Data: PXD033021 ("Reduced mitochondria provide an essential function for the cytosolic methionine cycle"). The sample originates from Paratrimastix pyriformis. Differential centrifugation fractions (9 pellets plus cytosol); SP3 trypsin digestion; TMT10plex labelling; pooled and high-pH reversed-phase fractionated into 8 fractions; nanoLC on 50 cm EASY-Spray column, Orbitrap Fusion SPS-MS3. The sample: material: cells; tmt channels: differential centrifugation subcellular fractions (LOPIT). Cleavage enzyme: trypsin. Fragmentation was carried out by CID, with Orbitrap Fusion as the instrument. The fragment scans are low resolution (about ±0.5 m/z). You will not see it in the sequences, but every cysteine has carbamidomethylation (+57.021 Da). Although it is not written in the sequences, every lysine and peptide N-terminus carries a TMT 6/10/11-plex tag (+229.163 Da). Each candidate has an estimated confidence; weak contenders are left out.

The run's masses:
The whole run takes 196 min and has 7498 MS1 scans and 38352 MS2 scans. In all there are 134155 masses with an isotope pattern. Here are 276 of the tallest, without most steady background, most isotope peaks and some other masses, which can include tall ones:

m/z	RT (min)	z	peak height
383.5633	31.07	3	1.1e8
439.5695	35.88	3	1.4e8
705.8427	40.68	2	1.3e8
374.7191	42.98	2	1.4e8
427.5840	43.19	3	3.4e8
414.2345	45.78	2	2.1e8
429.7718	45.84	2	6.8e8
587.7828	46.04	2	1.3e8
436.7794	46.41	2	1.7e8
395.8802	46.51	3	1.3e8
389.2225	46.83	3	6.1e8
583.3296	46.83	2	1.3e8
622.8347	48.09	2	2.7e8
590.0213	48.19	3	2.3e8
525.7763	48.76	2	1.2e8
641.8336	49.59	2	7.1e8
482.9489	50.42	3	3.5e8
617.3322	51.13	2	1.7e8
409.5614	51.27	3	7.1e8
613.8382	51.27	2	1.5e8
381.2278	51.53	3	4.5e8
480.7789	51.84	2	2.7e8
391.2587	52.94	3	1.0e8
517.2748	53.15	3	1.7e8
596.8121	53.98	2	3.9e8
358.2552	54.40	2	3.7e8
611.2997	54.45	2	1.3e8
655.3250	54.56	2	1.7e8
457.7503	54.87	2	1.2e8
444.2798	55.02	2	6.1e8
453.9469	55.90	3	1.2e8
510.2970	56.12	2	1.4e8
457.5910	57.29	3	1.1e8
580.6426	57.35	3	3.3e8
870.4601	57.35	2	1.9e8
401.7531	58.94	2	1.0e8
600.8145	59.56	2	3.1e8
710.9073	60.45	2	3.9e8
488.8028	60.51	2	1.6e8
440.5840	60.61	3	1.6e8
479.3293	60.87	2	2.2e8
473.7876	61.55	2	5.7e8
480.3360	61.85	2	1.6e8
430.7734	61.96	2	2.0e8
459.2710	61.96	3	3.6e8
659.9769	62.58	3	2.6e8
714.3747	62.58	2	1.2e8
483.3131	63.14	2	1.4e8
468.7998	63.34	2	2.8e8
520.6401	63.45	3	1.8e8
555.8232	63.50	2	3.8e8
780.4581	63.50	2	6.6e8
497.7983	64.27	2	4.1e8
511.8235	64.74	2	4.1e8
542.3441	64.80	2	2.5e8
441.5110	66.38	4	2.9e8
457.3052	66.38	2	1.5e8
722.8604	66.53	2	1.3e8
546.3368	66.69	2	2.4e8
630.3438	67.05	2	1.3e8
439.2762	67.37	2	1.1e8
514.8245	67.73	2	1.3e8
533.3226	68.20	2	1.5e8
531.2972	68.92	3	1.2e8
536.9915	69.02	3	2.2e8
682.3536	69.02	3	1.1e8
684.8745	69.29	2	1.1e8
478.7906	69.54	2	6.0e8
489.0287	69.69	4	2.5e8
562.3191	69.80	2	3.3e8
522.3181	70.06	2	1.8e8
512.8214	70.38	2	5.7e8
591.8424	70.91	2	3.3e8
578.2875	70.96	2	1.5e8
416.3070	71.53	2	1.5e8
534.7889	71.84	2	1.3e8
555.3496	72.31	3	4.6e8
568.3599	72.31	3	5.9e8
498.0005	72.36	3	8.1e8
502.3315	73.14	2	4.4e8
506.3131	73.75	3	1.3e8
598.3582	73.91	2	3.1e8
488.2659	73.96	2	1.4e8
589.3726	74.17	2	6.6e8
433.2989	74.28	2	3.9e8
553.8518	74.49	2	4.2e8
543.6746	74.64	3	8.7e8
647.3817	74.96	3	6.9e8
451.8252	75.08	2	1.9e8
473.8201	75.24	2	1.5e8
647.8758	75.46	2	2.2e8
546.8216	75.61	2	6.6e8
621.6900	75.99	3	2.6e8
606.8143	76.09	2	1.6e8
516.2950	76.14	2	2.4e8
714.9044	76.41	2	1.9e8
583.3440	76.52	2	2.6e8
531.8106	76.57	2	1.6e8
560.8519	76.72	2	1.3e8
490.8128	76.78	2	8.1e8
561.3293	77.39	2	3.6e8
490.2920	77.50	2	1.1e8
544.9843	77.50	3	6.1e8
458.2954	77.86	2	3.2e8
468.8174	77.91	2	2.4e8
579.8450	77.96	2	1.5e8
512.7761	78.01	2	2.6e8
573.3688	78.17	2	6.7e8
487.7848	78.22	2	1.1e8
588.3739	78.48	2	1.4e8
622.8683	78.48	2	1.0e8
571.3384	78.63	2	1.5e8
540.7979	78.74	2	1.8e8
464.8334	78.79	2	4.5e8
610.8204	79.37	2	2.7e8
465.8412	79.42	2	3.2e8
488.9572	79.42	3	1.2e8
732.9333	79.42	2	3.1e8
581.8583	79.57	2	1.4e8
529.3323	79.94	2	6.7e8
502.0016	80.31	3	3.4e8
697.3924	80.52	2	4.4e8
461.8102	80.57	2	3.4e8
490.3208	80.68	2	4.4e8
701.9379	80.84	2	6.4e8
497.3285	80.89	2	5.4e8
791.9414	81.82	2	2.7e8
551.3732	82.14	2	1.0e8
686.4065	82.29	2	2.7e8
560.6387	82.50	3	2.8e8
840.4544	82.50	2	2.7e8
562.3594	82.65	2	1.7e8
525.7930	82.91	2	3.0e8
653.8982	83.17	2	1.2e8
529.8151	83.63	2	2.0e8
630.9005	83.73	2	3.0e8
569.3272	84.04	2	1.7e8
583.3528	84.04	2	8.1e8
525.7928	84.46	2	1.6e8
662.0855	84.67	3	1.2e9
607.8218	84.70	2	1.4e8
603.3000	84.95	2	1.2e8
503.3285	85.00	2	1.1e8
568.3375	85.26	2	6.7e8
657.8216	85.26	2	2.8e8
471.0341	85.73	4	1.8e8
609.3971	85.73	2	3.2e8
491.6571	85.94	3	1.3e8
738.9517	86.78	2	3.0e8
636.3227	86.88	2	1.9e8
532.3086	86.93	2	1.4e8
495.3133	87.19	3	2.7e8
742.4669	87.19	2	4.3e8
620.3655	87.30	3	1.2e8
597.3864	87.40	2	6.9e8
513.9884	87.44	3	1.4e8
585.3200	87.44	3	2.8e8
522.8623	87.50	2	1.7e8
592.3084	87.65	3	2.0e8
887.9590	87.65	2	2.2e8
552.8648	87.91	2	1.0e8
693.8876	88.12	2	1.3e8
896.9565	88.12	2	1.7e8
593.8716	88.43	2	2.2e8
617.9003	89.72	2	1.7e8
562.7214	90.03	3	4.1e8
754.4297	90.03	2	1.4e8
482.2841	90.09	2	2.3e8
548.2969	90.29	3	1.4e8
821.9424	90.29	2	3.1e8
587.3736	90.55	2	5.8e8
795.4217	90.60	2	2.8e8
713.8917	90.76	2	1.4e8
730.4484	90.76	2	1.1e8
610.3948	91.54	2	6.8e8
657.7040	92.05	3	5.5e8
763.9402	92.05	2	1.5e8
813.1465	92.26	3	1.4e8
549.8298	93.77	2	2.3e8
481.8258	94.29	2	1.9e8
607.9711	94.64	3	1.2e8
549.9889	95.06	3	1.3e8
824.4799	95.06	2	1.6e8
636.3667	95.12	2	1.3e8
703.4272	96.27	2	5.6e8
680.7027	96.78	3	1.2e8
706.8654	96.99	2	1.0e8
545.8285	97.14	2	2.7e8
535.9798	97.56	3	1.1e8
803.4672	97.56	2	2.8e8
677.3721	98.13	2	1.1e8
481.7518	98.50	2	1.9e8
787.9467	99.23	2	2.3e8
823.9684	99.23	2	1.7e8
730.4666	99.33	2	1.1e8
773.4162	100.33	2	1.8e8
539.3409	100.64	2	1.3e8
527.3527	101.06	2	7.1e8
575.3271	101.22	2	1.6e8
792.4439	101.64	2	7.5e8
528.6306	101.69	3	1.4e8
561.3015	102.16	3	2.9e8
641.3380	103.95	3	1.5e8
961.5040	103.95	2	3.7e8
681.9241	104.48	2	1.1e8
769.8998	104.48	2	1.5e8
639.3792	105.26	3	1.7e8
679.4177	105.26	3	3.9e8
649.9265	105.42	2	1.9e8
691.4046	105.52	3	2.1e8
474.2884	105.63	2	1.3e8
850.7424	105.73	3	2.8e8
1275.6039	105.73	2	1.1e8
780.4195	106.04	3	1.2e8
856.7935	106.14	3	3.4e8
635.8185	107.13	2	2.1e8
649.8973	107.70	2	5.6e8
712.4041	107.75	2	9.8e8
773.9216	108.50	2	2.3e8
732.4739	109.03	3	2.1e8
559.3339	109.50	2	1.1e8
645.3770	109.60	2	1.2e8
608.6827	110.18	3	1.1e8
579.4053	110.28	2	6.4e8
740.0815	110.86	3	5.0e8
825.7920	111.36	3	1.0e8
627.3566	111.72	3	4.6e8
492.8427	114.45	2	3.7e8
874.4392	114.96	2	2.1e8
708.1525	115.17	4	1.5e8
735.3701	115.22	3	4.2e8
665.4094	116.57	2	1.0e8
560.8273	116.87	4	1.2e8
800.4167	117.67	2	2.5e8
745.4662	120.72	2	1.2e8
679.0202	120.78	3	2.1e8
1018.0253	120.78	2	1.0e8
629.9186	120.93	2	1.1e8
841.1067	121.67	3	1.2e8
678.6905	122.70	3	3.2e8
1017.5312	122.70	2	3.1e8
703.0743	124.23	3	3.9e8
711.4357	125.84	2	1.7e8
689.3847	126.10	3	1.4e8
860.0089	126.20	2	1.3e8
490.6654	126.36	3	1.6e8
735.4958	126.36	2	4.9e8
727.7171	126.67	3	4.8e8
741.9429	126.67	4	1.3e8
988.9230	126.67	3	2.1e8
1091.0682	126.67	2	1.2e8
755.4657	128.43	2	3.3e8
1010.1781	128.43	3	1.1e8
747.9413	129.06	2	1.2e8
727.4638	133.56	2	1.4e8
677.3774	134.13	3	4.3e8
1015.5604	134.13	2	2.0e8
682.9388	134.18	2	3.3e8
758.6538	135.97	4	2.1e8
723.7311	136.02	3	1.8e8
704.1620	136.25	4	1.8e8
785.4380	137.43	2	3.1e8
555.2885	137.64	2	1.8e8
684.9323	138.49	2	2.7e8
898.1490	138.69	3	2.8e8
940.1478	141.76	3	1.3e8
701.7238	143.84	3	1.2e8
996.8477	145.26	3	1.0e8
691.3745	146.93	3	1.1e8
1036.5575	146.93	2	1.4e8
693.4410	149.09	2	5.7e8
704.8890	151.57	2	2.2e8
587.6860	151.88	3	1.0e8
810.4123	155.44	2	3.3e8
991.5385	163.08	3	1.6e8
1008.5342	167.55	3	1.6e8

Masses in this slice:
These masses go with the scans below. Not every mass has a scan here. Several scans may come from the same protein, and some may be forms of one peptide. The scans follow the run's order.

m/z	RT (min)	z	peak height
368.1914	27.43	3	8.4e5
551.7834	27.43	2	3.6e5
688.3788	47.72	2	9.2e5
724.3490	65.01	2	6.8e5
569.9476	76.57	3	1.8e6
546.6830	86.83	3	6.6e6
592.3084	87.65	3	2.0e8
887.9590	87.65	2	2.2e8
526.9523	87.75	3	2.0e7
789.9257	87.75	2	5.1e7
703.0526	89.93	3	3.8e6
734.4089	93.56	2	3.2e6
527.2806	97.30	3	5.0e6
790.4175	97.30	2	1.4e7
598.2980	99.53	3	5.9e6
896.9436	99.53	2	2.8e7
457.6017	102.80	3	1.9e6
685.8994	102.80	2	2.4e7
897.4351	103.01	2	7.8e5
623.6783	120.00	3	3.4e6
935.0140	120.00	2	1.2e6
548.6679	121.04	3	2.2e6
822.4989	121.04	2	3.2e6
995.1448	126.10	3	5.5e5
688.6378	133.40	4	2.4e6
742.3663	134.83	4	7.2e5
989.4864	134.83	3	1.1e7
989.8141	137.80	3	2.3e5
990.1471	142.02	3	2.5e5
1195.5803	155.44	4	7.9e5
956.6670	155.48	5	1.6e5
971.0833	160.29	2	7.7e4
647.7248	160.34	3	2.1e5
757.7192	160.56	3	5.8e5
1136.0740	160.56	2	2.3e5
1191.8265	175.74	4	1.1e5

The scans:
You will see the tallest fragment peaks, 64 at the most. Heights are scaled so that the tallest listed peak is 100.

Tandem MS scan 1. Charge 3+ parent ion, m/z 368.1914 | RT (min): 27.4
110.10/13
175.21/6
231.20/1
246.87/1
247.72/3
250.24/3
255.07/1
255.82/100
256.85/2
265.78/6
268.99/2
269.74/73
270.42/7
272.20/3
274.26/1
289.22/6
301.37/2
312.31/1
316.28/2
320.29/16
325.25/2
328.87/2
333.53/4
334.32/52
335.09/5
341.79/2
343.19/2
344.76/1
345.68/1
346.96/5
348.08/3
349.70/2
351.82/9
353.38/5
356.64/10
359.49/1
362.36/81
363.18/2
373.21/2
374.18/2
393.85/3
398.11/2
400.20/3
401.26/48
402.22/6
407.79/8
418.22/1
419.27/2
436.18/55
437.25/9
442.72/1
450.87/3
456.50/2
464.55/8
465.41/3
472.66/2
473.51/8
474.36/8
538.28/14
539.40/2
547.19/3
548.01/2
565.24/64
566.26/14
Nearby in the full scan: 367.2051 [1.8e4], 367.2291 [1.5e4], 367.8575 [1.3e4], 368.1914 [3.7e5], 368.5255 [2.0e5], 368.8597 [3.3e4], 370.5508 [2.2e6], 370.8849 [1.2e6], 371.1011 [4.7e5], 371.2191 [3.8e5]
Fragment assignments: 175.21 [y1] | 289.22 [y2] | 436.18 [y3] | 565.24 [y4] | 351.82 [y5++] | 401.26 [b3] | 538.28 [b4] | 269.74 [b4++] | 334.32 [b5++] | 407.79 [b6++] | 373.21 [a3] | 362.36 [precursor-H2O+++] | 110.10 [Imm-H] | 402.22 [b3 isotope] | 437.25 [y3 isotope] | 539.40 [b4 isotope] | 566.26 [y4 isotope]
Candidate: GGGHEFNR
Confidence: very high
Other contenders: nothing close

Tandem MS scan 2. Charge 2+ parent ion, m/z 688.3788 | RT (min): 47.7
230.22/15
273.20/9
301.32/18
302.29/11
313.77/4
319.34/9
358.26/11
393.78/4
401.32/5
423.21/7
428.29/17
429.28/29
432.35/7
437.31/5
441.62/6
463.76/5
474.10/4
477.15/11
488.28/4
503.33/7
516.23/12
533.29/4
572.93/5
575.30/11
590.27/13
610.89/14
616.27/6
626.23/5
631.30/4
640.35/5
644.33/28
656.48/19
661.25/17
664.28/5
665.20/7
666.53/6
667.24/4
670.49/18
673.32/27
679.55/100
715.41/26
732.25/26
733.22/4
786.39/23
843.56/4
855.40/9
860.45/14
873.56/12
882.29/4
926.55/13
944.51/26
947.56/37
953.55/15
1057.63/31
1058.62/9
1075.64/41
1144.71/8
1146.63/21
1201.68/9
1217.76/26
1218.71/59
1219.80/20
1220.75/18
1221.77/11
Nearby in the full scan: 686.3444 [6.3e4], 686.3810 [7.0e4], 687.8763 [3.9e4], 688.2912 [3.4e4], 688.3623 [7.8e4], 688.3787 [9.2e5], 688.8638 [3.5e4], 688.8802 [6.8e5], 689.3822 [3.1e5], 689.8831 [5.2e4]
Fragment assignments: 432.35 [y4] | 503.33 [y5] | 590.27 [y6] | 661.25 [y7] | 860.45 [y9] | 947.56 [y10] | 1075.64 [y11] | 301.32 [b1] | 429.28 [b2] | 516.23 [b3] | 644.33 [b4] | 715.41 [b5] | 786.39 [b6] | 873.56 [b7] | 944.51 [b8] | 1057.63 [b9] | 1144.71 [b10] | 1201.68 [b11] | 843.56 [y9-NH3] | 626.23 [b4-H2O] | 855.40 [b7-H2O] | 926.55 [b8-H2O] | 273.20 [a1] | 401.32 [a2] | 488.28 [a3] | 616.27 [a4] | 679.55 [precursor-H2O++] | 1058.62 [b9 isotope]
Candidate: AQSQAASAISGR
Confidence: very high
Other contenders: nothing close

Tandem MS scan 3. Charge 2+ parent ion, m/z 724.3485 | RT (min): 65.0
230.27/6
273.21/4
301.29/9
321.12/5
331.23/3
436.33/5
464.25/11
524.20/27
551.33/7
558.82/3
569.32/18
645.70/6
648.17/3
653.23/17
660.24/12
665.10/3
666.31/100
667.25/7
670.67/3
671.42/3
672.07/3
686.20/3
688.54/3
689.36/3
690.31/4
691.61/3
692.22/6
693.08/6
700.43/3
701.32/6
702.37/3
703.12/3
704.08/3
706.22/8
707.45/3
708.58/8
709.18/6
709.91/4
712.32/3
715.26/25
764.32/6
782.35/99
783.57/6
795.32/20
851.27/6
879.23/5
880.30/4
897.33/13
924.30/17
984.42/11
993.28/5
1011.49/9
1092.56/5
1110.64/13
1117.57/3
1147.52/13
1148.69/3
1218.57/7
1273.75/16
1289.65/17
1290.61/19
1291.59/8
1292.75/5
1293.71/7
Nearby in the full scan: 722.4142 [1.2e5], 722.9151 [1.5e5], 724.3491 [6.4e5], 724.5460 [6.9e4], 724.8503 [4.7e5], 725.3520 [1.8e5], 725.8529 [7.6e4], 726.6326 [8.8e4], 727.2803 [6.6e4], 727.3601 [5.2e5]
Fragment assignments: 524.20 [y4] | 653.23 [y5] | 782.35 [y6] | 897.33 [y7] | 984.42 [y8] | 1147.52 [y9] | 301.29 [b1] | 464.25 [b2] | 551.33 [b3] | 666.31 [b4] | 795.32 [b5] | 924.30 [b6] | 1011.49 [b7] | 1110.64 [b8] | 1273.75 [b9] | 321.12 [y2-NH3] | 764.32 [y6-H2O] | 879.23 [y7-H2O] | 648.17 [b4-H2O] | 993.28 [b7-H2O] | 1092.56 [b8-H2O] | 273.21 [a1] | 436.33 [a2] | 715.26 [precursor-H2O++] | 667.25 [b4 isotope] | 1148.69 [y9 isotope]
Candidate: AYSN[Deamidated]EESVYR
Confidence: very high
Other contenders: nothing close

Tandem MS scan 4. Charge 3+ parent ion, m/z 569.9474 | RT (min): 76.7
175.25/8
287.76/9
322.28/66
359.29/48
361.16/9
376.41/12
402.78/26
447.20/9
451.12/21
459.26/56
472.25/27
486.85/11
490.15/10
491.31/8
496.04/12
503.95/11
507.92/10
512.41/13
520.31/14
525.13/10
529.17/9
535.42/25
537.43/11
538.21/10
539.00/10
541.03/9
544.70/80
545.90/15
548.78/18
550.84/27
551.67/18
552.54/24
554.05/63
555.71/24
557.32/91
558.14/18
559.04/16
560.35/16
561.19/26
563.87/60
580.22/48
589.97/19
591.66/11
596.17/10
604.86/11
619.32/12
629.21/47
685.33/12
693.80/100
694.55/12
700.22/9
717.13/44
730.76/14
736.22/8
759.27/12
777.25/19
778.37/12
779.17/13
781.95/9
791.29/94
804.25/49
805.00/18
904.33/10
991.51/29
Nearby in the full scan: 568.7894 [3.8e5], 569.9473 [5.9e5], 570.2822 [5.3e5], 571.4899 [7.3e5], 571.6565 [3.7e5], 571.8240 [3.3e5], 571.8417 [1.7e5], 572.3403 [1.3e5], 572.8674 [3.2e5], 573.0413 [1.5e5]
Fragment assignments: 322.28 [y2] | 451.12 [y3] | 580.22 [y4] | 717.13 [y5] | 359.29 [y5++] | 804.25 [y6] | 402.78 [y6++] | 459.26 [y7++] | 472.25 [b2] | 619.32 [b3] | 791.29 [b5] | 904.33 [b6] | 991.51 [b7] | 629.21 [b9++] | 693.80 [b10++] | 700.22 [y5-NH3] | 555.71 [b8-H2O++] | 563.87 [precursor-H2O+++]
Candidate: NQFGDLSHEEFR
Confidence: very high
Other contenders: nothing close

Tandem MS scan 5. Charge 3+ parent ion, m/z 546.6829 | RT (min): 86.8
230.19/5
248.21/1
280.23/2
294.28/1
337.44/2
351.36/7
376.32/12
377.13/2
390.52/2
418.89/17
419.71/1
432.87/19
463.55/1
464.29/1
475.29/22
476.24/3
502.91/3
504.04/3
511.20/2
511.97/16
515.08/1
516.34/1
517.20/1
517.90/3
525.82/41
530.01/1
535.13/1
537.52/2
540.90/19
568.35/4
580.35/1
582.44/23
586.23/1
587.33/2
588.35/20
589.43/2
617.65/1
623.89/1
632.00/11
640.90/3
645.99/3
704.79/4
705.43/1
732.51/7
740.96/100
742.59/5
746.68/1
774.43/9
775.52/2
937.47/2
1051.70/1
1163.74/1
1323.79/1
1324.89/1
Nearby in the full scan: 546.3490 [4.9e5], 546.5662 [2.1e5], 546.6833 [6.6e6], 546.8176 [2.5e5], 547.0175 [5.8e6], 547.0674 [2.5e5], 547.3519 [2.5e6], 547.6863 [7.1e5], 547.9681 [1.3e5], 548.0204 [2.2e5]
Fragment assignments: 376.32 [y1] | 475.29 [y2] | 588.35 [y3] | 774.43 [y4] | 937.47 [y5] | 351.36 [b2++] | 432.87 [b3++] | 525.82 [b4++] | 582.44 [b5++] | 632.00 [b6++] | 540.90 [precursor-H2O+++] | 377.13 [y1 isotope] | 476.24 [y2 isotope] | 589.43 [y3 isotope] | 775.52 [y4 isotope]
Candidate: KNYWIVK
Confidence: very high
Other contenders: nothing close

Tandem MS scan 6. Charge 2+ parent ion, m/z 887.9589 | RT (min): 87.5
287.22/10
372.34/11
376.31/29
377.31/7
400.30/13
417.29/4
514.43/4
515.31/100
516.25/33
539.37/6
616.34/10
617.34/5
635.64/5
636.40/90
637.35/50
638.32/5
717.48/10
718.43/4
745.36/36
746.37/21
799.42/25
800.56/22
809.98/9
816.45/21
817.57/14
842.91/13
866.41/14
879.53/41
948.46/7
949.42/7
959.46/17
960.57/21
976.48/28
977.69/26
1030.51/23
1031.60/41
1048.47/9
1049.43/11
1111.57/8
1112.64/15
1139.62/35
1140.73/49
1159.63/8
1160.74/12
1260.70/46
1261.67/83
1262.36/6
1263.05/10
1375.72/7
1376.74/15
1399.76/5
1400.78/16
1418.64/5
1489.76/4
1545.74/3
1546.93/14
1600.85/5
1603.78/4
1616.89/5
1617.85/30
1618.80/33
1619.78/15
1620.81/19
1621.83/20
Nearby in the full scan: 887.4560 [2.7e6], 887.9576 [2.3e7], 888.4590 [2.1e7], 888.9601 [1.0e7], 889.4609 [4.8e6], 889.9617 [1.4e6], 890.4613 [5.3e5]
Fragment assignments: 376.31 [y1] | 539.37 [y2] | 636.40 [y3] | 799.42 [y4] | 959.46 [y5] | 1030.51 [y6] | 1159.63 [y7] | 1260.70 [y8] | 1375.72 [y9] | 287.22 [b1] | 400.30 [b2] | 515.31 [b3] | 616.34 [b4] | 745.36 [b5] | 816.45 [b6] | 976.48 [b7] | 1139.62 [b8] | 1399.76 [b10] | 372.34 [a2] | 948.46 [a7] | 1111.57 [a8] | 377.31 [y1 isotope] | 516.25 [b3 isotope] | 746.37 [b5 isotope]
Candidate: GIDTEACYPYK
Confidence: very high
Other contenders: nothing close

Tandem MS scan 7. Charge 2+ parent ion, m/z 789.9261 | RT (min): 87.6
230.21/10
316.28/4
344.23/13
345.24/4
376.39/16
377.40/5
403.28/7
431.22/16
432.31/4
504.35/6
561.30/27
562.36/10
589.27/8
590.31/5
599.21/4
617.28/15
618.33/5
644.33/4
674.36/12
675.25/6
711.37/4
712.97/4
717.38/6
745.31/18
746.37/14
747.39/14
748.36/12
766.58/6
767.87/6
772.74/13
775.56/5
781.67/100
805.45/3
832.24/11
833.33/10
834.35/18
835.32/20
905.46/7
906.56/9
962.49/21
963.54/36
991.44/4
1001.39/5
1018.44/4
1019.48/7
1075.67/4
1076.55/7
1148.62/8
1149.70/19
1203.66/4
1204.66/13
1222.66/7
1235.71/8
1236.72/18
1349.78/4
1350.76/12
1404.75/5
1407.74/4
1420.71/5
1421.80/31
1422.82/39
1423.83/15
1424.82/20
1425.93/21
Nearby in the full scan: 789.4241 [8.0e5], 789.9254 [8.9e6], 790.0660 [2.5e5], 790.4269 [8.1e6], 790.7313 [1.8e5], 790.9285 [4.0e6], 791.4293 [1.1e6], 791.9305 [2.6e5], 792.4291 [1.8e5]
Fragment assignments: 376.39 [y1] | 504.35 [y2] | 561.30 [y3] | 747.39 [y4] | 834.35 [y5] | 905.46 [y6] | 962.49 [y7] | 1148.62 [y8] | 1235.71 [y9] | 344.23 [b1] | 431.22 [b2] | 617.28 [b3] | 674.36 [b4] | 745.31 [b5] | 832.24 [b6] | 1018.44 [b7] | 1203.66 [b9] | 599.21 [b3-H2O] | 1001.39 [b7-NH3] | 316.28 [a1] | 403.28 [a2] | 589.27 [a3] | 717.38 [a5] | 377.40 [y1 isotope] | 432.31 [b2 isotope] | 562.36 [y3 isotope] | 675.25 [b4 isotope]
Candidate: NSWGASWGQK
Confidence: very high
Other contenders: nothing close

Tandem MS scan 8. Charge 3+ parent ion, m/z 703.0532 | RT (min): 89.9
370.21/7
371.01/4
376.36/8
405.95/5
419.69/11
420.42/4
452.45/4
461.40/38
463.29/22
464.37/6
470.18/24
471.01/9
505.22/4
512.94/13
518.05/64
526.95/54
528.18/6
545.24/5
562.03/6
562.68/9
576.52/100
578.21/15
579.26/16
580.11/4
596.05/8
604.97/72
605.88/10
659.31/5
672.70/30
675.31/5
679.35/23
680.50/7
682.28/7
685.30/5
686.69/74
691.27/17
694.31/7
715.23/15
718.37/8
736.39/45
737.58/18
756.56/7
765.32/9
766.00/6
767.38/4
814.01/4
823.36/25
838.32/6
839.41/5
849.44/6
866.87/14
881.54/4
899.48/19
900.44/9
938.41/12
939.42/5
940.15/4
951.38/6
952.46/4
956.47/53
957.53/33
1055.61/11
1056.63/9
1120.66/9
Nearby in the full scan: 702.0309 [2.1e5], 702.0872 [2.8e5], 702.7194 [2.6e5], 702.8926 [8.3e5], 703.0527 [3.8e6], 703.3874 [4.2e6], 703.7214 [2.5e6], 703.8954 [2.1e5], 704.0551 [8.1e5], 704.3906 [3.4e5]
Fragment assignments: 376.36 [y1] | 463.29 [y2] | 578.21 [y3] | 679.35 [y4] | 736.39 [y5] | 899.48 [y6] | 956.47 [y7] | 1055.61 [y8] | 545.24 [b3] | 682.28 [b4] | 370.21 [b5++] | 838.32 [b6] | 419.69 [b6++] | 526.95 [b8++] | 576.52 [b9++] | 604.97 [b10++] | 686.69 [b11++] | 715.23 [b12++] | 765.32 [b13++] | 823.36 [b14++] | 866.87 [b15++] | 718.37 [y5-H2O] | 881.54 [y6-H2O] | 938.41 [y7-H2O] | 518.05 [b8-H2O++] | 596.05 [b10-H2O++] | 464.37 [y2 isotope] | 680.50 [y4 isotope] | 737.58 [y5 isotope] | 900.44 [y6 isotope] | 957.53 [y7 isotope] | 1056.63 [y8 isotope]
Candidate: SLDHGVTLVGYGTDSK
Confidence: very high
Other contenders: nothing close

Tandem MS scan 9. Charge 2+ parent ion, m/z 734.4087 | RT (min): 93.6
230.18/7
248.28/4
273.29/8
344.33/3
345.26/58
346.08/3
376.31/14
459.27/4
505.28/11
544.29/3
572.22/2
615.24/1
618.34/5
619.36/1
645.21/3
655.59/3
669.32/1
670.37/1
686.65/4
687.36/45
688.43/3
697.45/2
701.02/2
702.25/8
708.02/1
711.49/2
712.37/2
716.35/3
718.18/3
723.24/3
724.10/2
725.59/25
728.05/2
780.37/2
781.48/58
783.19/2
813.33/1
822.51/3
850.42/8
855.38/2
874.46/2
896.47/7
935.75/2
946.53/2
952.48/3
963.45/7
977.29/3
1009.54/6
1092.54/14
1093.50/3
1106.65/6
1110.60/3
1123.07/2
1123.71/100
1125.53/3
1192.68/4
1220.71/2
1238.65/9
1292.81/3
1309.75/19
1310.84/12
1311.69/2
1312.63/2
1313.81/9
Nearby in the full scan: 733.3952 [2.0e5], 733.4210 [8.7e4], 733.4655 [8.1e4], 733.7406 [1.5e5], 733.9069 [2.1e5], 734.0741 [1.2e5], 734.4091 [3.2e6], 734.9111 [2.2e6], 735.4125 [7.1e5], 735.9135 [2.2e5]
Fragment assignments: 376.31 [y1] | 505.28 [y2] | 618.34 [y3] | 781.48 [y4] | 896.47 [y5] | 1009.54 [y6] | 1123.71 [y7] | 345.26 [b1] | 459.27 [b2] | 572.22 [b3] | 687.36 [b4] | 850.42 [b5] | 963.45 [b6] | 1092.54 [b7] | 1106.65 [y7-NH3] | 669.32 [b4-H2O] | 670.37 [b4-NH3] | 946.53 [b6-NH3] | 544.29 [a3] | 822.51 [a5] | 725.59 [precursor-H2O++] | 619.36 [y3 isotope] | 688.43 [b4 isotope] | 1093.50 [b7 isotope]
Candidate: N[Deamidated]NLDYIEK
Confidence: moderate
Other contenders: NN[Deamidated]LDYIEK [very low]
The fragments leave the site open.

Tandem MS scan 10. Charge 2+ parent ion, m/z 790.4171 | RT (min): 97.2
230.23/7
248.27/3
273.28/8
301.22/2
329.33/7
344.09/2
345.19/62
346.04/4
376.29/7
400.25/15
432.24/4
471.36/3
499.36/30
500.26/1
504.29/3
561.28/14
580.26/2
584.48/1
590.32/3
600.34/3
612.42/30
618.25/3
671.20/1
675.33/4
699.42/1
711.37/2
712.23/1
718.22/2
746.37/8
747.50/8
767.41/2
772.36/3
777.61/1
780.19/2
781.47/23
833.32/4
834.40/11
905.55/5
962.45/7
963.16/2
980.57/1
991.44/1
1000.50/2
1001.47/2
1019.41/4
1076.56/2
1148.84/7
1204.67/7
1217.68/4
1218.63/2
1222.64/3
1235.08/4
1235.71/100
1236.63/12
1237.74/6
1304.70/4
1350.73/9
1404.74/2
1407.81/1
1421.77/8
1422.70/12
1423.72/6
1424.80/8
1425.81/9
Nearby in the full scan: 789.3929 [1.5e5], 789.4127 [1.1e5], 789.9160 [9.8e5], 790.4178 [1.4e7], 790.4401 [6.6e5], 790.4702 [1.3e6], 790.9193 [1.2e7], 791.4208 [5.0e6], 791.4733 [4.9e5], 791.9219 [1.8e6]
Against scan 7, the neutral mass is about 0.98 Da heavier. The peaks in common include that scan's y1, y2, y3, y4, y5, y6, y7 and y9.
Fragment assignments: 376.29 [y1] | 504.29 [y2] | 561.28 [y3] | 747.50 [y4] | 834.40 [y5] | 905.55 [y6] | 962.45 [y7] | 1235.71 [y9] | 345.19 [b1] | 432.24 [b2] | 618.25 [b3] | 675.33 [b4] | 746.37 [b5] | 833.32 [b6] | 1019.41 [b7] | 1076.56 [b8] | 1204.67 [b9] | 1217.68 [y9-H2O] | 600.34 [b3-H2O] | 590.32 [a3] | 781.47 [precursor-H2O++] | 1236.63 [y9 isotope]
Candidate: N[Deamidated]SWGASWGQK
Confidence: very high
Other contenders: nothing close

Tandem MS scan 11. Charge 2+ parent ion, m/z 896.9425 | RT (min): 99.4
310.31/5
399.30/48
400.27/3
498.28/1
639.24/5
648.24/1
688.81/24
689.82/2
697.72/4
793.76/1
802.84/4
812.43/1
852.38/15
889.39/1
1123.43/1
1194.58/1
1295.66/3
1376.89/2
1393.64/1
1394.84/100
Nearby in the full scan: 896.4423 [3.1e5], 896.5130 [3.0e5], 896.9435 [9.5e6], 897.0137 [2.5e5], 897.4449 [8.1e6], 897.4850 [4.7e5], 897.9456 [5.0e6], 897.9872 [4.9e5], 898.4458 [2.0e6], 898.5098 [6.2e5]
Fragment assignments: 399.30 [y4] | 498.28 [y5] | 889.39 [b6] | 1123.43 [b8] | 1194.58 [b9] | 1295.66 [b10] | 1394.84 [b11] | 1376.89 [b11-H2O] | 400.27 [y4 isotope]
Candidate: NQCGEASM[Oxidation]ATVPIVA
Confidence: high
Other contenders: nothing close

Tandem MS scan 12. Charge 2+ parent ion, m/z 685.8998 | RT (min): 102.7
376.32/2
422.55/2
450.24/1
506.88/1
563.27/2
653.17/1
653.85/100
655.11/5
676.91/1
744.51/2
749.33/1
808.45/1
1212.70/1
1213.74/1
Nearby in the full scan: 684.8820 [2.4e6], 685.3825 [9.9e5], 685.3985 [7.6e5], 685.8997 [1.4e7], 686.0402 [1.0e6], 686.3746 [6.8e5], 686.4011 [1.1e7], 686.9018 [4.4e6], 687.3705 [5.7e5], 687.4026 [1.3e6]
Fragment assignments: 376.32 [y1] | 450.24 [b2] | 563.27 [b3] | 749.33 [b4]
Candidate: GYIWM[Oxidation]VK
Confidence: high
Other contenders: nothing close

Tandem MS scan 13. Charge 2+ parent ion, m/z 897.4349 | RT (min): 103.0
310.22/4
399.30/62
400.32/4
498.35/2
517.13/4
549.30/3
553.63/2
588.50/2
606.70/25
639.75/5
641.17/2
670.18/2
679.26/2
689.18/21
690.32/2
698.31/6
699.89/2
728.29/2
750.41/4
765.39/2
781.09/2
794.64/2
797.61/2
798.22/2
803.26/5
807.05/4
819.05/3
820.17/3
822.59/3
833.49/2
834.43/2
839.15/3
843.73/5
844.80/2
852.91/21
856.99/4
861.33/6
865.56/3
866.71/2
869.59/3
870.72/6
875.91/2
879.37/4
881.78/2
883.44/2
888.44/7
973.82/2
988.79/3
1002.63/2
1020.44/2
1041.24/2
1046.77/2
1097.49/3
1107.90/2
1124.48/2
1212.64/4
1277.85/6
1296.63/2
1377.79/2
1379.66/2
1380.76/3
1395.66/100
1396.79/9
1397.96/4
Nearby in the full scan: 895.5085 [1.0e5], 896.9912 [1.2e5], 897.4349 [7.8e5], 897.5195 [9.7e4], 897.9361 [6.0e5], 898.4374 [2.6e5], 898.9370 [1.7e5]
Fragment assignments: 399.30 [y4] | 498.35 [y5] | 1124.48 [b8] | 1296.63 [b10] | 1395.66 [b11] | 1377.79 [b11-H2O] | 888.44 [precursor-H2O++] | 400.32 [y4 isotope] | 1396.79 [b11 isotope]
Candidate: N[Deamidated]QCGEASM[Oxidation]ATVPIVA
Confidence: low
Other contenders: NQ[Deamidated]CGEASM[Oxidation]ATVPIVA [very low]
The fragments leave the site open.

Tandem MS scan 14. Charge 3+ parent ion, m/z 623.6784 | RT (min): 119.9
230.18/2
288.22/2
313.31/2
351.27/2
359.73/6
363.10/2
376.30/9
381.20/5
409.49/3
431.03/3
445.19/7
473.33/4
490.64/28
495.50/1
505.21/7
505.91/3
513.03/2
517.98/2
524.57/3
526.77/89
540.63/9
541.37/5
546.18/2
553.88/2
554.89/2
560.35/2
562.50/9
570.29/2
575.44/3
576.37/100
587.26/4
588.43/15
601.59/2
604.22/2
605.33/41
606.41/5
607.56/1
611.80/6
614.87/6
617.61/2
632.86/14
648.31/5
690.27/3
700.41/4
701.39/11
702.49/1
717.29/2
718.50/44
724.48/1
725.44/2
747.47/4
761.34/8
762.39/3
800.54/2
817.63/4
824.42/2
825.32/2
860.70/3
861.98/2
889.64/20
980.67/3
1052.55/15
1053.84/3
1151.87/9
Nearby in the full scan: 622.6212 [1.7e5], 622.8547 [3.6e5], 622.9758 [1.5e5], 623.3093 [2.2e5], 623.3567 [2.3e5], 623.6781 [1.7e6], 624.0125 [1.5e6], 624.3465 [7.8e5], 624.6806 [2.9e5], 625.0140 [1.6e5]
Fragment assignments: 376.30 [y1] | 605.33 [y3] | 718.50 [y4] | 359.73 [y4++] | 817.63 [y5] | 409.49 [y5++] | 980.67 [y6] | 648.31 [b4] | 761.34 [b5] | 889.64 [b6] | 1052.55 [b7] | 526.77 [b7++] | 1151.87 [b8] | 576.37 [b8++] | 632.86 [b9++] | 747.47 [b11++] | 473.33 [y2-NH3] | 588.43 [y3-NH3] | 700.41 [y4-H2O] | 701.39 [y4-NH3] | 517.98 [b7-H2O++] | 490.64 [y6++ or y2] | 606.41 [y3 isotope] | 702.49 [y4-NH3 isotope] | 762.39 [b5 isotope]
Candidate: MTEGIQYVIDNK
Confidence: very high
Other contenders: nothing close

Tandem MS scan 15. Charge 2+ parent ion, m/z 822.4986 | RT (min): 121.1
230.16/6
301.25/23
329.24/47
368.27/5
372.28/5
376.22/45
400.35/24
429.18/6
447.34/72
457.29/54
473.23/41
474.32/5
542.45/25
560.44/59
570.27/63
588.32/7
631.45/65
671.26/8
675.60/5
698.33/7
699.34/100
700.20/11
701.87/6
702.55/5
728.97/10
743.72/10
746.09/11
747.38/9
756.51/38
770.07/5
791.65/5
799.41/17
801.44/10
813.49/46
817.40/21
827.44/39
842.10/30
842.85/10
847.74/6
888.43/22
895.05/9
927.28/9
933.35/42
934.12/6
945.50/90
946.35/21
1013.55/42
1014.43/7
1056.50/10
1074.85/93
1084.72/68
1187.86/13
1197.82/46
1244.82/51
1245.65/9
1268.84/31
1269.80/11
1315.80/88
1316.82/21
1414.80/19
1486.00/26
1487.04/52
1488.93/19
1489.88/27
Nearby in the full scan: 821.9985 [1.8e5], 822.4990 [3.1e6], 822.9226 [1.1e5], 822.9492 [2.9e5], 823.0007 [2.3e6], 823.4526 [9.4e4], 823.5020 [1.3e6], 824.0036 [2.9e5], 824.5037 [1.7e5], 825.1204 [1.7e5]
Fragment assignments: 376.22 [y1] | 447.34 [y2] | 560.44 [y3] | 631.45 [y4] | 817.40 [y5] | 888.43 [y6] | 945.50 [y7] | 473.23 [y7++] | 1074.85 [y8] | 1187.86 [y9] | 1244.82 [y10] | 1315.80 [y11] | 329.24 [b1] | 400.35 [b2] | 457.29 [b3] | 570.27 [b4] | 699.34 [b5] | 756.51 [b6] | 827.44 [b7] | 1013.55 [b8] | 1084.72 [b9] | 1197.82 [b10] | 1268.84 [b11] | 301.25 [a1] | 372.28 [a2] | 671.26 [a5] | 542.45 [a4 or y3-H2O] | 799.41 [y5-H2O or a7] | 1056.50 [y8-H2O or a9] | 813.49 [precursor-H2O++] | 700.20 [b5 isotope] | 946.35 [y7 isotope] | 1014.43 [b8 isotope] | 1245.65 [y10 isotope] | 1269.80 [b11 isotope] | 1316.82 [y11 isotope]
Candidate: VAGIEGAWAIAK
Confidence: very high
Other contenders: nothing close

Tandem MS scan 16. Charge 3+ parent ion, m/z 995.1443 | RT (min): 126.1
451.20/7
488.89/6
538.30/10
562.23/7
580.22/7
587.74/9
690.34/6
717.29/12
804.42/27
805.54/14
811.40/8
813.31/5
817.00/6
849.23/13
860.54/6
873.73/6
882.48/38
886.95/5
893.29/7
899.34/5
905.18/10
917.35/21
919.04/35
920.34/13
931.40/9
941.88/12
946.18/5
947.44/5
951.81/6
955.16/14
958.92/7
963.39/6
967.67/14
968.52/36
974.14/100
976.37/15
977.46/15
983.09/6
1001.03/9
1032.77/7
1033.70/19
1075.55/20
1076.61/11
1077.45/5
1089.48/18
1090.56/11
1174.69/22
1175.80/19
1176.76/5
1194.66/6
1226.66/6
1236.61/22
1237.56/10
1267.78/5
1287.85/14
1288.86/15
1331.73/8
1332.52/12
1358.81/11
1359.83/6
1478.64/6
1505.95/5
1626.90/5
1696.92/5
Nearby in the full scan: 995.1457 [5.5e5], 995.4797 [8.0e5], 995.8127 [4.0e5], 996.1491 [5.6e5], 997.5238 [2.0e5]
Compared with scan 4, this peptide measures about 1275.59 Da heavier. Recurring here: that scan's y3, y4, y5 and y6. Shifted by that mass, divided by the ion's charge: that scan's b10++ to 1331.73 (b22++ here).
Fragment assignments: 451.20 [y3] | 580.22 [y4] | 717.29 [y5] | 804.42 [y6] | 917.35 [y7] | 1089.48 [y9] | 1236.61 [y10] | 1478.64 [y12] | 813.31 [y13++] | 1696.92 [y14] | 849.23 [y14++] | 905.18 [y15++] | 955.16 [y16++] | 690.34 [b4] | 1075.55 [b8] | 538.30 [b8++] | 1174.69 [b9] | 1287.85 [b10] | 1358.81 [b11] | 1505.95 [b12] | 1331.73 [b22++] | 899.34 [y7-H2O] | 967.67 [b16-H2O++] | 976.37 [b7 or b16++] | 1076.61 [b8 isotope] | 1175.80 [b9 isotope] | 1237.56 [y10 isotope] | 1359.83 [b11 isotope]
Candidate: FNAQN[Deamidated]NGVVLAM[Oxidation]NQFGDLSHEEFR
Confidence: low
Other contenders: FNAQNN[Deamidated]GVVLAM[Oxidation]NQFGDLSHEEFR [very low]
The fragments leave the site open.

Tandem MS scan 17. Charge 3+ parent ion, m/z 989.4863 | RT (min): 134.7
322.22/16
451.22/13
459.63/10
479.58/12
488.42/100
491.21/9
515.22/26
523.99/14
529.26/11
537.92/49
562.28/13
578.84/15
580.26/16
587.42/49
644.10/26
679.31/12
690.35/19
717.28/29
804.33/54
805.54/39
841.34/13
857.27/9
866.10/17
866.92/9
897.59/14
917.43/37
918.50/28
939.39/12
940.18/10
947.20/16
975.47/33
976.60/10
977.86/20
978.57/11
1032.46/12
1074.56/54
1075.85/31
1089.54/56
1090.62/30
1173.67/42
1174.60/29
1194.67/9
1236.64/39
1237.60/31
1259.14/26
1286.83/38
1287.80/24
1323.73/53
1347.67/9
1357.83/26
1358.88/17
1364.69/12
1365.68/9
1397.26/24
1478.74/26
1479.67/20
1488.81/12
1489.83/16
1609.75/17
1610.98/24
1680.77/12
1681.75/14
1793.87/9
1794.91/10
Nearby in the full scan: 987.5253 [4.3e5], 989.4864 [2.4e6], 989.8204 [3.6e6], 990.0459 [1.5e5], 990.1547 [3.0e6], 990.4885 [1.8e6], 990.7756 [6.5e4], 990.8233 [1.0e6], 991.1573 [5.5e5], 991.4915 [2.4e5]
Compared with scan 4, this peptide measures about 1258.62 Da heavier. Shared peaks include scan 4's y2, y3, y4, y5 and y6.
Fragment assignments: 322.22 [y2] | 451.22 [y3] | 580.26 [y4] | 717.28 [y5] | 804.33 [y6] | 917.43 [y7] | 1032.46 [y8] | 1089.54 [y9] | 1236.64 [y10] | 1364.69 [y11] | 1478.74 [y12] | 1609.75 [y13] | 1680.77 [y14] | 841.34 [y14++] | 1793.87 [y15] | 897.59 [y15++] | 947.20 [y16++] | 491.21 [b2] | 690.35 [b4] | 975.47 [b7] | 488.42 [b7++] | 1074.56 [b8] | 1173.67 [b9] | 587.42 [b9++] | 1286.83 [b10] | 644.10 [b10++] | 1357.83 [b11] | 1488.81 [b12] | 866.10 [b14++] | 939.39 [b15++] | 1347.67 [y11-NH3] | 562.28 [b3 or y4-H2O] | 976.60 [b7 isotope] | 1090.62 [y9 isotope] | 1174.60 [b9 isotope] | 1237.60 [y10 isotope] | 1287.80 [b10 isotope] | 1358.88 [b11 isotope] | 1365.68 [y11 isotope] | 1479.67 [y12 isotope] | 1681.75 [y14 isotope] | 1794.91 [y15 isotope]
Candidate: FNAQNNGVVLAMNQFGDLSHEEFR
Confidence: very high
Other contenders: nothing close

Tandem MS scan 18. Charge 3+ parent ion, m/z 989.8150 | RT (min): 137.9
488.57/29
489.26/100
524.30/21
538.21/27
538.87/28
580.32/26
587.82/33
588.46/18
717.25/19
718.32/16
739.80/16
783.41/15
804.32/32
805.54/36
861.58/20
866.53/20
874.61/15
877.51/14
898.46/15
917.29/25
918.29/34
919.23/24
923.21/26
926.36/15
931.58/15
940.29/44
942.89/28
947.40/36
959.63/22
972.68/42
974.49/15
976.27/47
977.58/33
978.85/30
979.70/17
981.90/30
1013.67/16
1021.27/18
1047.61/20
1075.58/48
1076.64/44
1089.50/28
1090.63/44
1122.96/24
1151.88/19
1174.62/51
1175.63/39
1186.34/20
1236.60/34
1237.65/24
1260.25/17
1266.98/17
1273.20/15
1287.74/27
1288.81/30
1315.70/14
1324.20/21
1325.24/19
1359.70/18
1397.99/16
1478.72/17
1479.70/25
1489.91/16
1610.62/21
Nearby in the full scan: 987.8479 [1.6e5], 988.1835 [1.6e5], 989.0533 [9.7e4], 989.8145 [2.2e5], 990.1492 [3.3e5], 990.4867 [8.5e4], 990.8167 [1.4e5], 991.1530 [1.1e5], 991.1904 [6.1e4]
Fragment assignments: 580.32 [y4] | 717.25 [y5] | 804.32 [y6] | 1089.50 [y9] | 1236.60 [y10] | 1478.72 [y12] | 739.80 [y12++] | 805.54 [y13++] | 947.40 [y16++] | 1075.58 [b8] | 1174.62 [b9] | 587.82 [b9++] | 1287.74 [b10] | 1489.91 [b12] | 866.53 [b14++] | 940.29 [b15++] | 959.63 [b16-H2O++] | 1047.61 [a8] | 1175.63 [b9 isotope] | 1237.65 [y10 isotope]
Candidate: FNAQN[Deamidated]NGVVLAMNQFGDLSHEEFR
Confidence: very low
Other contenders: FNAQNN[Deamidated]GVVLAMNQFGDLSHEEFR [very low]; FN[Deamidated]AQNNGVVLAMNQFGDLSHEEFR [very low]; FNAQ[Deamidated]NNGVVLAMNQFGDLSHEEFR [very low]
The fragments leave the site open.

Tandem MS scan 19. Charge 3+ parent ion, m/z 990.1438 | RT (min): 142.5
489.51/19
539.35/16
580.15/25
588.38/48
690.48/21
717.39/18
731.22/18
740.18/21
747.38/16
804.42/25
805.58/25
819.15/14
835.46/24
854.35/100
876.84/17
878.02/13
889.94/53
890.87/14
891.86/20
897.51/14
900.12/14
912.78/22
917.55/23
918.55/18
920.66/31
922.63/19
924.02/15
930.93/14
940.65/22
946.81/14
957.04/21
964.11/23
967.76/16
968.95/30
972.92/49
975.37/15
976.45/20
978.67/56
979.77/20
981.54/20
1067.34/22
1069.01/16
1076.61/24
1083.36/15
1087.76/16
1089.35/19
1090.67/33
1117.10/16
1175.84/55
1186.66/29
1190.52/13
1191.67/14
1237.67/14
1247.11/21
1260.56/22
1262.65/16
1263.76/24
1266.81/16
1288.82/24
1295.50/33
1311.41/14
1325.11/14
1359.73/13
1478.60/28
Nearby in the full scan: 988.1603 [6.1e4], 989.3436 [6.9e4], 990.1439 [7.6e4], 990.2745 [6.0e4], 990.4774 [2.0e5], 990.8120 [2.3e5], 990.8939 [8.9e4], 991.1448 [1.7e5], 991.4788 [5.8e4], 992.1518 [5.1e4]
Fragment assignments: 580.15 [y4] | 717.39 [y5] | 917.55 [y7] | 1089.35 [y9] | 1478.60 [y12] | 740.18 [y12++] | 897.51 [y15++] | 946.81 [y16++] | 690.48 [b4] | 976.45 [b7] | 968.95 [b16++] | 1117.10 [b19-H2O++] | 804.42 [y6 or b5]
Candidate: FNAQNN[Deamidated]GVVLAMNQFGDLSHEEFR with an M+1 precursor
Confidence: low
Other contenders: FNAQN[Deamidated]NGVVLAMNQFGDLSHEEFR with an M+1 precursor [very low]; FNAQNNGVVLAMNQFGDLSHEEFR with an M+2 precursor [very low]
The extra dalton could be deamidation or an isotope peak.

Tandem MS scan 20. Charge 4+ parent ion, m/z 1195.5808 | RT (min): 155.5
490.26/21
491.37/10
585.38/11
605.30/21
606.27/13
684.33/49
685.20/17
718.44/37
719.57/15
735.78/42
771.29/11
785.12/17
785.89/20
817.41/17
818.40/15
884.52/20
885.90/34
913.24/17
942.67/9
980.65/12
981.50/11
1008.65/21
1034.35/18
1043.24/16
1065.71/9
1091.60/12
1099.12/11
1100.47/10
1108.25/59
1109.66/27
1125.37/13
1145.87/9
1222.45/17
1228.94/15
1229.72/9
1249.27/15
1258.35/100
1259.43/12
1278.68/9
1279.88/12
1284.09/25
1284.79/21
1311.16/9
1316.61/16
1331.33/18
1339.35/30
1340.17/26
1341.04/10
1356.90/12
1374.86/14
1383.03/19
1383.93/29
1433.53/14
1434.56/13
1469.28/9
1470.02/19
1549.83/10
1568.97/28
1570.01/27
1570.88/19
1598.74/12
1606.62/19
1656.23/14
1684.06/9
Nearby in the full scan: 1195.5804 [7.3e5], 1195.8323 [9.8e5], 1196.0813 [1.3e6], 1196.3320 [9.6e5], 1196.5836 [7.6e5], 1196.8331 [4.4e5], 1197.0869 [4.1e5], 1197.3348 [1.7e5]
Relative to scan 14, this peptide measures about 2910.28 Da heavier. Shared peaks include scan 14's y3, y4, y5 and y6.
Fragment assignments: 490.26 [y2] | 605.30 [y3] | 718.44 [y4] | 817.41 [y5] | 980.65 [y6] | 1278.68 [y9] | 1228.94 [y20++] | 1339.35 [y22++] | 1656.23 [y28++] | 585.38 [b3] | 684.33 [b4] | 771.29 [b5] | 884.52 [b6] | 1100.47 [b8] | 1568.97 [b12] | 1284.09 [b21++] | 1091.60 [y7-NH3] | 1383.03 [y23++ or b23-H2O++] | 685.20 [b4 isotope] | 719.57 [y4 isotope] | 1570.01 [b12 isotope]
Candidate: NQLVSLSEQQLVDCATSYGNEGCNGGLM[Oxidation]TEGIQYVIDNK
Confidence: very high
Other contenders: nothing close

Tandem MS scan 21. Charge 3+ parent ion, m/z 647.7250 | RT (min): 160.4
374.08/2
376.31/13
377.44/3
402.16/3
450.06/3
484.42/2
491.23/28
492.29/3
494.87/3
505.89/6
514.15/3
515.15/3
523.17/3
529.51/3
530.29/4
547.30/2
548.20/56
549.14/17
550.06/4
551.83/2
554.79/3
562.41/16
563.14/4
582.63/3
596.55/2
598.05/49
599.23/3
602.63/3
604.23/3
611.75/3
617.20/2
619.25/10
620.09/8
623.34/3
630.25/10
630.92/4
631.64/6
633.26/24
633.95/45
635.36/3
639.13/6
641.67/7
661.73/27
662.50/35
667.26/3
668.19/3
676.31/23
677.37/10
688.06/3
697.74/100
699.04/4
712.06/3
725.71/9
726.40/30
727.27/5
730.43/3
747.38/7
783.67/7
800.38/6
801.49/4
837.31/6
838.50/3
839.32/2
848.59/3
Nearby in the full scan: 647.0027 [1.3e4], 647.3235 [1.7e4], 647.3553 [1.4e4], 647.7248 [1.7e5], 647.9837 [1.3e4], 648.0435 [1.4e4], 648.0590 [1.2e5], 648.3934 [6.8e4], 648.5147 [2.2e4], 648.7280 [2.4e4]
Fragment assignments: 376.31 [y1] | 491.23 [y2] | 548.20 [y3] | 619.25 [y4] | 676.31 [y5] | 747.38 [y6] | 598.05 [b9++] | 633.26 [b10++] | 661.73 [b11++] | 697.74 [b12++] | 726.40 [b13++] | 530.29 [y3-H2O] | 562.41 [b8++ or y10-H2O++] | 377.44 [y1 isotope] | 492.29 [y2 isotope] | 549.14 [y3 isotope] | 677.37 [y5 isotope]
Candidate: LWSLAPLLAAGAGDK
Confidence: very high
Other contenders: nothing close

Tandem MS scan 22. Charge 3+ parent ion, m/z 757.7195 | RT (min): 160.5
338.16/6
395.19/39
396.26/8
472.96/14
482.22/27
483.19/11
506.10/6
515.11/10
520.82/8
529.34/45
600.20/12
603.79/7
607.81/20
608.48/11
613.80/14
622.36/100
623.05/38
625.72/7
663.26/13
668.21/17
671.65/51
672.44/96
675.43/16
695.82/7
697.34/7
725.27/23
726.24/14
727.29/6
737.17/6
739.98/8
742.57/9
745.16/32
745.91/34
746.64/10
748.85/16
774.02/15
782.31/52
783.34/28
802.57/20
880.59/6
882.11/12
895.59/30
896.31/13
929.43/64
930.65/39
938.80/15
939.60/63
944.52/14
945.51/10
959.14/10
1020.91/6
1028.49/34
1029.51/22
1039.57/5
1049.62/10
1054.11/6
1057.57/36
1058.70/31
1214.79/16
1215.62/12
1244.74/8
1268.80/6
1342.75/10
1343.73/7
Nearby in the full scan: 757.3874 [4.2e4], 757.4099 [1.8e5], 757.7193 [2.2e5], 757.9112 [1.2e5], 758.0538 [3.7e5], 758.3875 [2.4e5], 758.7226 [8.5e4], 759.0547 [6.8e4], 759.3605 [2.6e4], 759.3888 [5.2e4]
Fragment assignments: 338.16 [y2] | 395.19 [y3] | 482.22 [y4] | 668.21 [y5] | 725.27 [y6] | 782.31 [y7] | 929.43 [y8] | 1028.49 [y9] | 515.11 [y9++] | 607.81 [y10++] | 944.52 [b7] | 472.96 [b7++] | 1057.57 [b8] | 529.34 [b8++] | 622.36 [b9++] | 1342.75 [b10] | 671.65 [b10++] | 745.16 [b11++] | 774.02 [b12++] | 802.57 [b13++] | 895.59 [b14++] | 697.34 [b5-H2O] | 1039.57 [b8-H2O] | 396.26 [y3 isotope] | 483.19 [y4 isotope] | 726.24 [y6 isotope] | 783.34 [y7 isotope] | 945.51 [b7 isotope] | 1029.51 [y9 isotope] | 1343.73 [b10 isotope]
Candidate: ASLVDDNLWVFGGWSGYR
Confidence: very high
Other contenders: nothing close

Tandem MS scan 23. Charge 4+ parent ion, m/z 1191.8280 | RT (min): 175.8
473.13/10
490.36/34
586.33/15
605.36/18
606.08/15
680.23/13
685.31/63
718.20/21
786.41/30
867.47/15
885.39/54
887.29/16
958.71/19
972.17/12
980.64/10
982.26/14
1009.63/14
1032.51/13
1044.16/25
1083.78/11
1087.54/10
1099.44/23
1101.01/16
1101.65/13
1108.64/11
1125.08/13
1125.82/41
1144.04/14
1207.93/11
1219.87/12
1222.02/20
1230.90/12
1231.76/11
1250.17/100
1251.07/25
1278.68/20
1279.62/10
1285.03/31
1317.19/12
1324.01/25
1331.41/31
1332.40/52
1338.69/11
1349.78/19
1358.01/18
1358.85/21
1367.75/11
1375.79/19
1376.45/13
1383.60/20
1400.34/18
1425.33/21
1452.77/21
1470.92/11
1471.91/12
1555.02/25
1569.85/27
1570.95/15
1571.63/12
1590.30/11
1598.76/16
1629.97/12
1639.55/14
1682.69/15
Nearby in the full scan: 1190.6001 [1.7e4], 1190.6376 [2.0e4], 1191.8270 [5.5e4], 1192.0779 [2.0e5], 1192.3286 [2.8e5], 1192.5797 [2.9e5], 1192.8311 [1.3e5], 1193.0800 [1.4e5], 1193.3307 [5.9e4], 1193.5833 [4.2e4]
Compared with scan 20, the neutral mass is about 15.01 Da lighter. Shared peaks include that scan's y2, y3, y4, y6 and y9. Moved by the same mass, divided by the ion's charge: that scan's y22++ to 1331.41.
Fragment assignments: 490.36 [y2] | 605.36 [y3] | 718.20 [y4] | 980.64 [y6] | 1108.64 [y7] | 1278.68 [y9] | 1331.41 [y22++] | 1425.33 [y24++] | 473.13 [b2] | 586.33 [b3] | 685.31 [b4] | 885.39 [b6] | 1101.65 [b8] | 1470.92 [b11] | 1569.85 [b12] | 1219.87 [b20++] | 867.47 [b6-H2O] | 1452.77 [b11-H2O] | 1383.60 [b23-H2O++] | 1279.62 [y9 isotope] | 1471.91 [b11 isotope] | 1570.95 [b12 isotope]
Candidate: N[Deamidated]QLVSLSEQQLVDCATSYGNEGCNGGLMTEGIQYVIDNK
Confidence: low
Other contenders: NQ[Deamidated]LVSLSEQQLVDCATSYGNEGCNGGLMTEGIQYVIDNK [low]
The fragments leave the site open.

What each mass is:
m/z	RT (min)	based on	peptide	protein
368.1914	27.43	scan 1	GGGHEFNR	Serine/threonine-protein phosphatase (A0ABQ8UK64)
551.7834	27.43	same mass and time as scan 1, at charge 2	GGGHEFNR	Serine/threonine-protein phosphatase (A0ABQ8UK64)
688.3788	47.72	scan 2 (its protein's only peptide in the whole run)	AQSQAASAISGR	Rab family GTPase (A0ABQ8UVA4) (rests on one peptide)
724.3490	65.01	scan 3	AYSN[Deamidated]EESVYR	Cysteine proteinase 3 (A0ABQ8UKC4)
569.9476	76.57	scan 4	NQFGDLSHEEFR	Cysteine proteinase 3 (A0ABQ8UKC4)
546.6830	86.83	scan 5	KNYWIVK	Cysteine proteinase 3 (A0ABQ8UKC4)
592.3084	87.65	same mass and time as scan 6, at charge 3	GIDTEACYPYK	Cysteine proteinase 3 (A0ABQ8UKC4)
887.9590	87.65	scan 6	GIDTEACYPYK	Cysteine proteinase 3 (A0ABQ8UKC4)
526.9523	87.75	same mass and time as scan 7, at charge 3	NSWGASWGQK	Cysteine proteinase 3 (A0ABQ8UKC4)
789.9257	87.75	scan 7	NSWGASWGQK	Cysteine proteinase 3 (A0ABQ8UKC4)
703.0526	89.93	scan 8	SLDHGVTLVGYGTDSK	Cysteine proteinase 3 (A0ABQ8UKC4)
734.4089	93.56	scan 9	N[Deamidated]NLDYIEK (site uncertain)	Cysteine proteinase 3 (A0ABQ8UKC4)
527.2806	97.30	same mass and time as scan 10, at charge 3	N[Deamidated]SWGASWGQK	Cysteine proteinase 3 (A0ABQ8UKC4)
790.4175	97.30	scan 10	N[Deamidated]SWGASWGQK	Cysteine proteinase 3 (A0ABQ8UKC4)
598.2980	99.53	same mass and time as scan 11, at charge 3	NQCGEASM[Oxidation]ATVPIVA	Cysteine proteinase 3 (A0ABQ8UKC4)
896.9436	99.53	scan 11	NQCGEASM[Oxidation]ATVPIVA	Cysteine proteinase 3 (A0ABQ8UKC4)
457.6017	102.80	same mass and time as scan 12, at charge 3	GYIWM[Oxidation]VK	Cysteine proteinase 3 (A0ABQ8UKC4)
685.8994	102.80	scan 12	GYIWM[Oxidation]VK	Cysteine proteinase 3 (A0ABQ8UKC4)
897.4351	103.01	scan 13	N[Deamidated]QCGEASM[Oxidation]ATVPIVA (only a guess)	Cysteine proteinase 3 (A0ABQ8UKC4), if the peptide is right
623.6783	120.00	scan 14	MTEGIQYVIDNK	Cysteine proteinase 3 (A0ABQ8UKC4)
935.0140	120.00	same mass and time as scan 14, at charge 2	MTEGIQYVIDNK	Cysteine proteinase 3 (A0ABQ8UKC4)
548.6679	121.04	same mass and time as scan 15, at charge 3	VAGIEGAWAIAK	Cysteine proteinase 3 (A0ABQ8UKC4)
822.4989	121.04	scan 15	VAGIEGAWAIAK	Cysteine proteinase 3 (A0ABQ8UKC4)
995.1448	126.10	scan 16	FNAQN[Deamidated]NGVVLAM[Oxidation]NQFGDLSHEEFR (site uncertain)	Cysteine proteinase 3 (A0ABQ8UKC4)
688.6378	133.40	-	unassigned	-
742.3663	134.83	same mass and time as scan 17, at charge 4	FNAQNNGVVLAMNQFGDLSHEEFR	Cysteine proteinase 3 (A0ABQ8UKC4)
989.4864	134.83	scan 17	FNAQNNGVVLAMNQFGDLSHEEFR	Cysteine proteinase 3 (A0ABQ8UKC4)
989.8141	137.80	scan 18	FNAQN[Deamidated]NGVVLAMNQFGDLSHEEFR (site uncertain)	Cysteine proteinase 3 (A0ABQ8UKC4)
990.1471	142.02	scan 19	FNAQNN[Deamidated]GVVLAMNQFGDLSHEEFR with an M+1 precursor (uncertain)	Cysteine proteinase 3 (A0ABQ8UKC4)
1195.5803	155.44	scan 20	NQLVSLSEQQLVDCATSYGNEGCNGGLM[Oxidation]TEGIQYVIDNK	Cysteine proteinase 3 (A0ABQ8UKC4)
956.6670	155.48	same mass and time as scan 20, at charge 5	NQLVSLSEQQLVDCATSYGNEGCNGGLM[Oxidation]TEGIQYVIDNK	Cysteine proteinase 3 (A0ABQ8UKC4)
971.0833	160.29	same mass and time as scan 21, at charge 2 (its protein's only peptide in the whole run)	LWSLAPLLAAGAGDK	ADP-ribosylhydrolase ARH3 (A0ABQ8UEB0) (rests on one peptide)
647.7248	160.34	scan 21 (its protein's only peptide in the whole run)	LWSLAPLLAAGAGDK	ADP-ribosylhydrolase ARH3 (A0ABQ8UEB0) (rests on one peptide)
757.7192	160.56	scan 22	ASLVDDNLWVFGGWSGYR	Serine/threonine-protein phosphatase (A0ABQ8UK64)
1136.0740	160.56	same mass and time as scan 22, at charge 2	ASLVDDNLWVFGGWSGYR	Serine/threonine-protein phosphatase (A0ABQ8UK64)
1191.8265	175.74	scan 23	N[Deamidated]QLVSLSEQQLVDCATSYGNEGCNGGLMTEGIQYVIDNK (site uncertain)	Cysteine proteinase 3 (A0ABQ8UKC4)

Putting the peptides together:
- Scans 1 and 22: 2 peptides of Serine/threonine-protein phosphatase (PAPYR_4344, A0ABQ8UK64). These scans cover residues 427-444 and 800-807 of its 1091 residues.
- Scans 3, 4, 5, 6, 7, 8, 9, 10, 11, 12, 14, 15, 16, 17, 18, 19, 20 and 23: 13 peptides of Cysteine proteinase 3 (PAPYR_4422, A0ABQ8UKC4). These scans cover residues 36-45, 51-82, 137-198, 267-282, 285-308 and 312-326 of its 326 residues. Scan 13 may belong here too.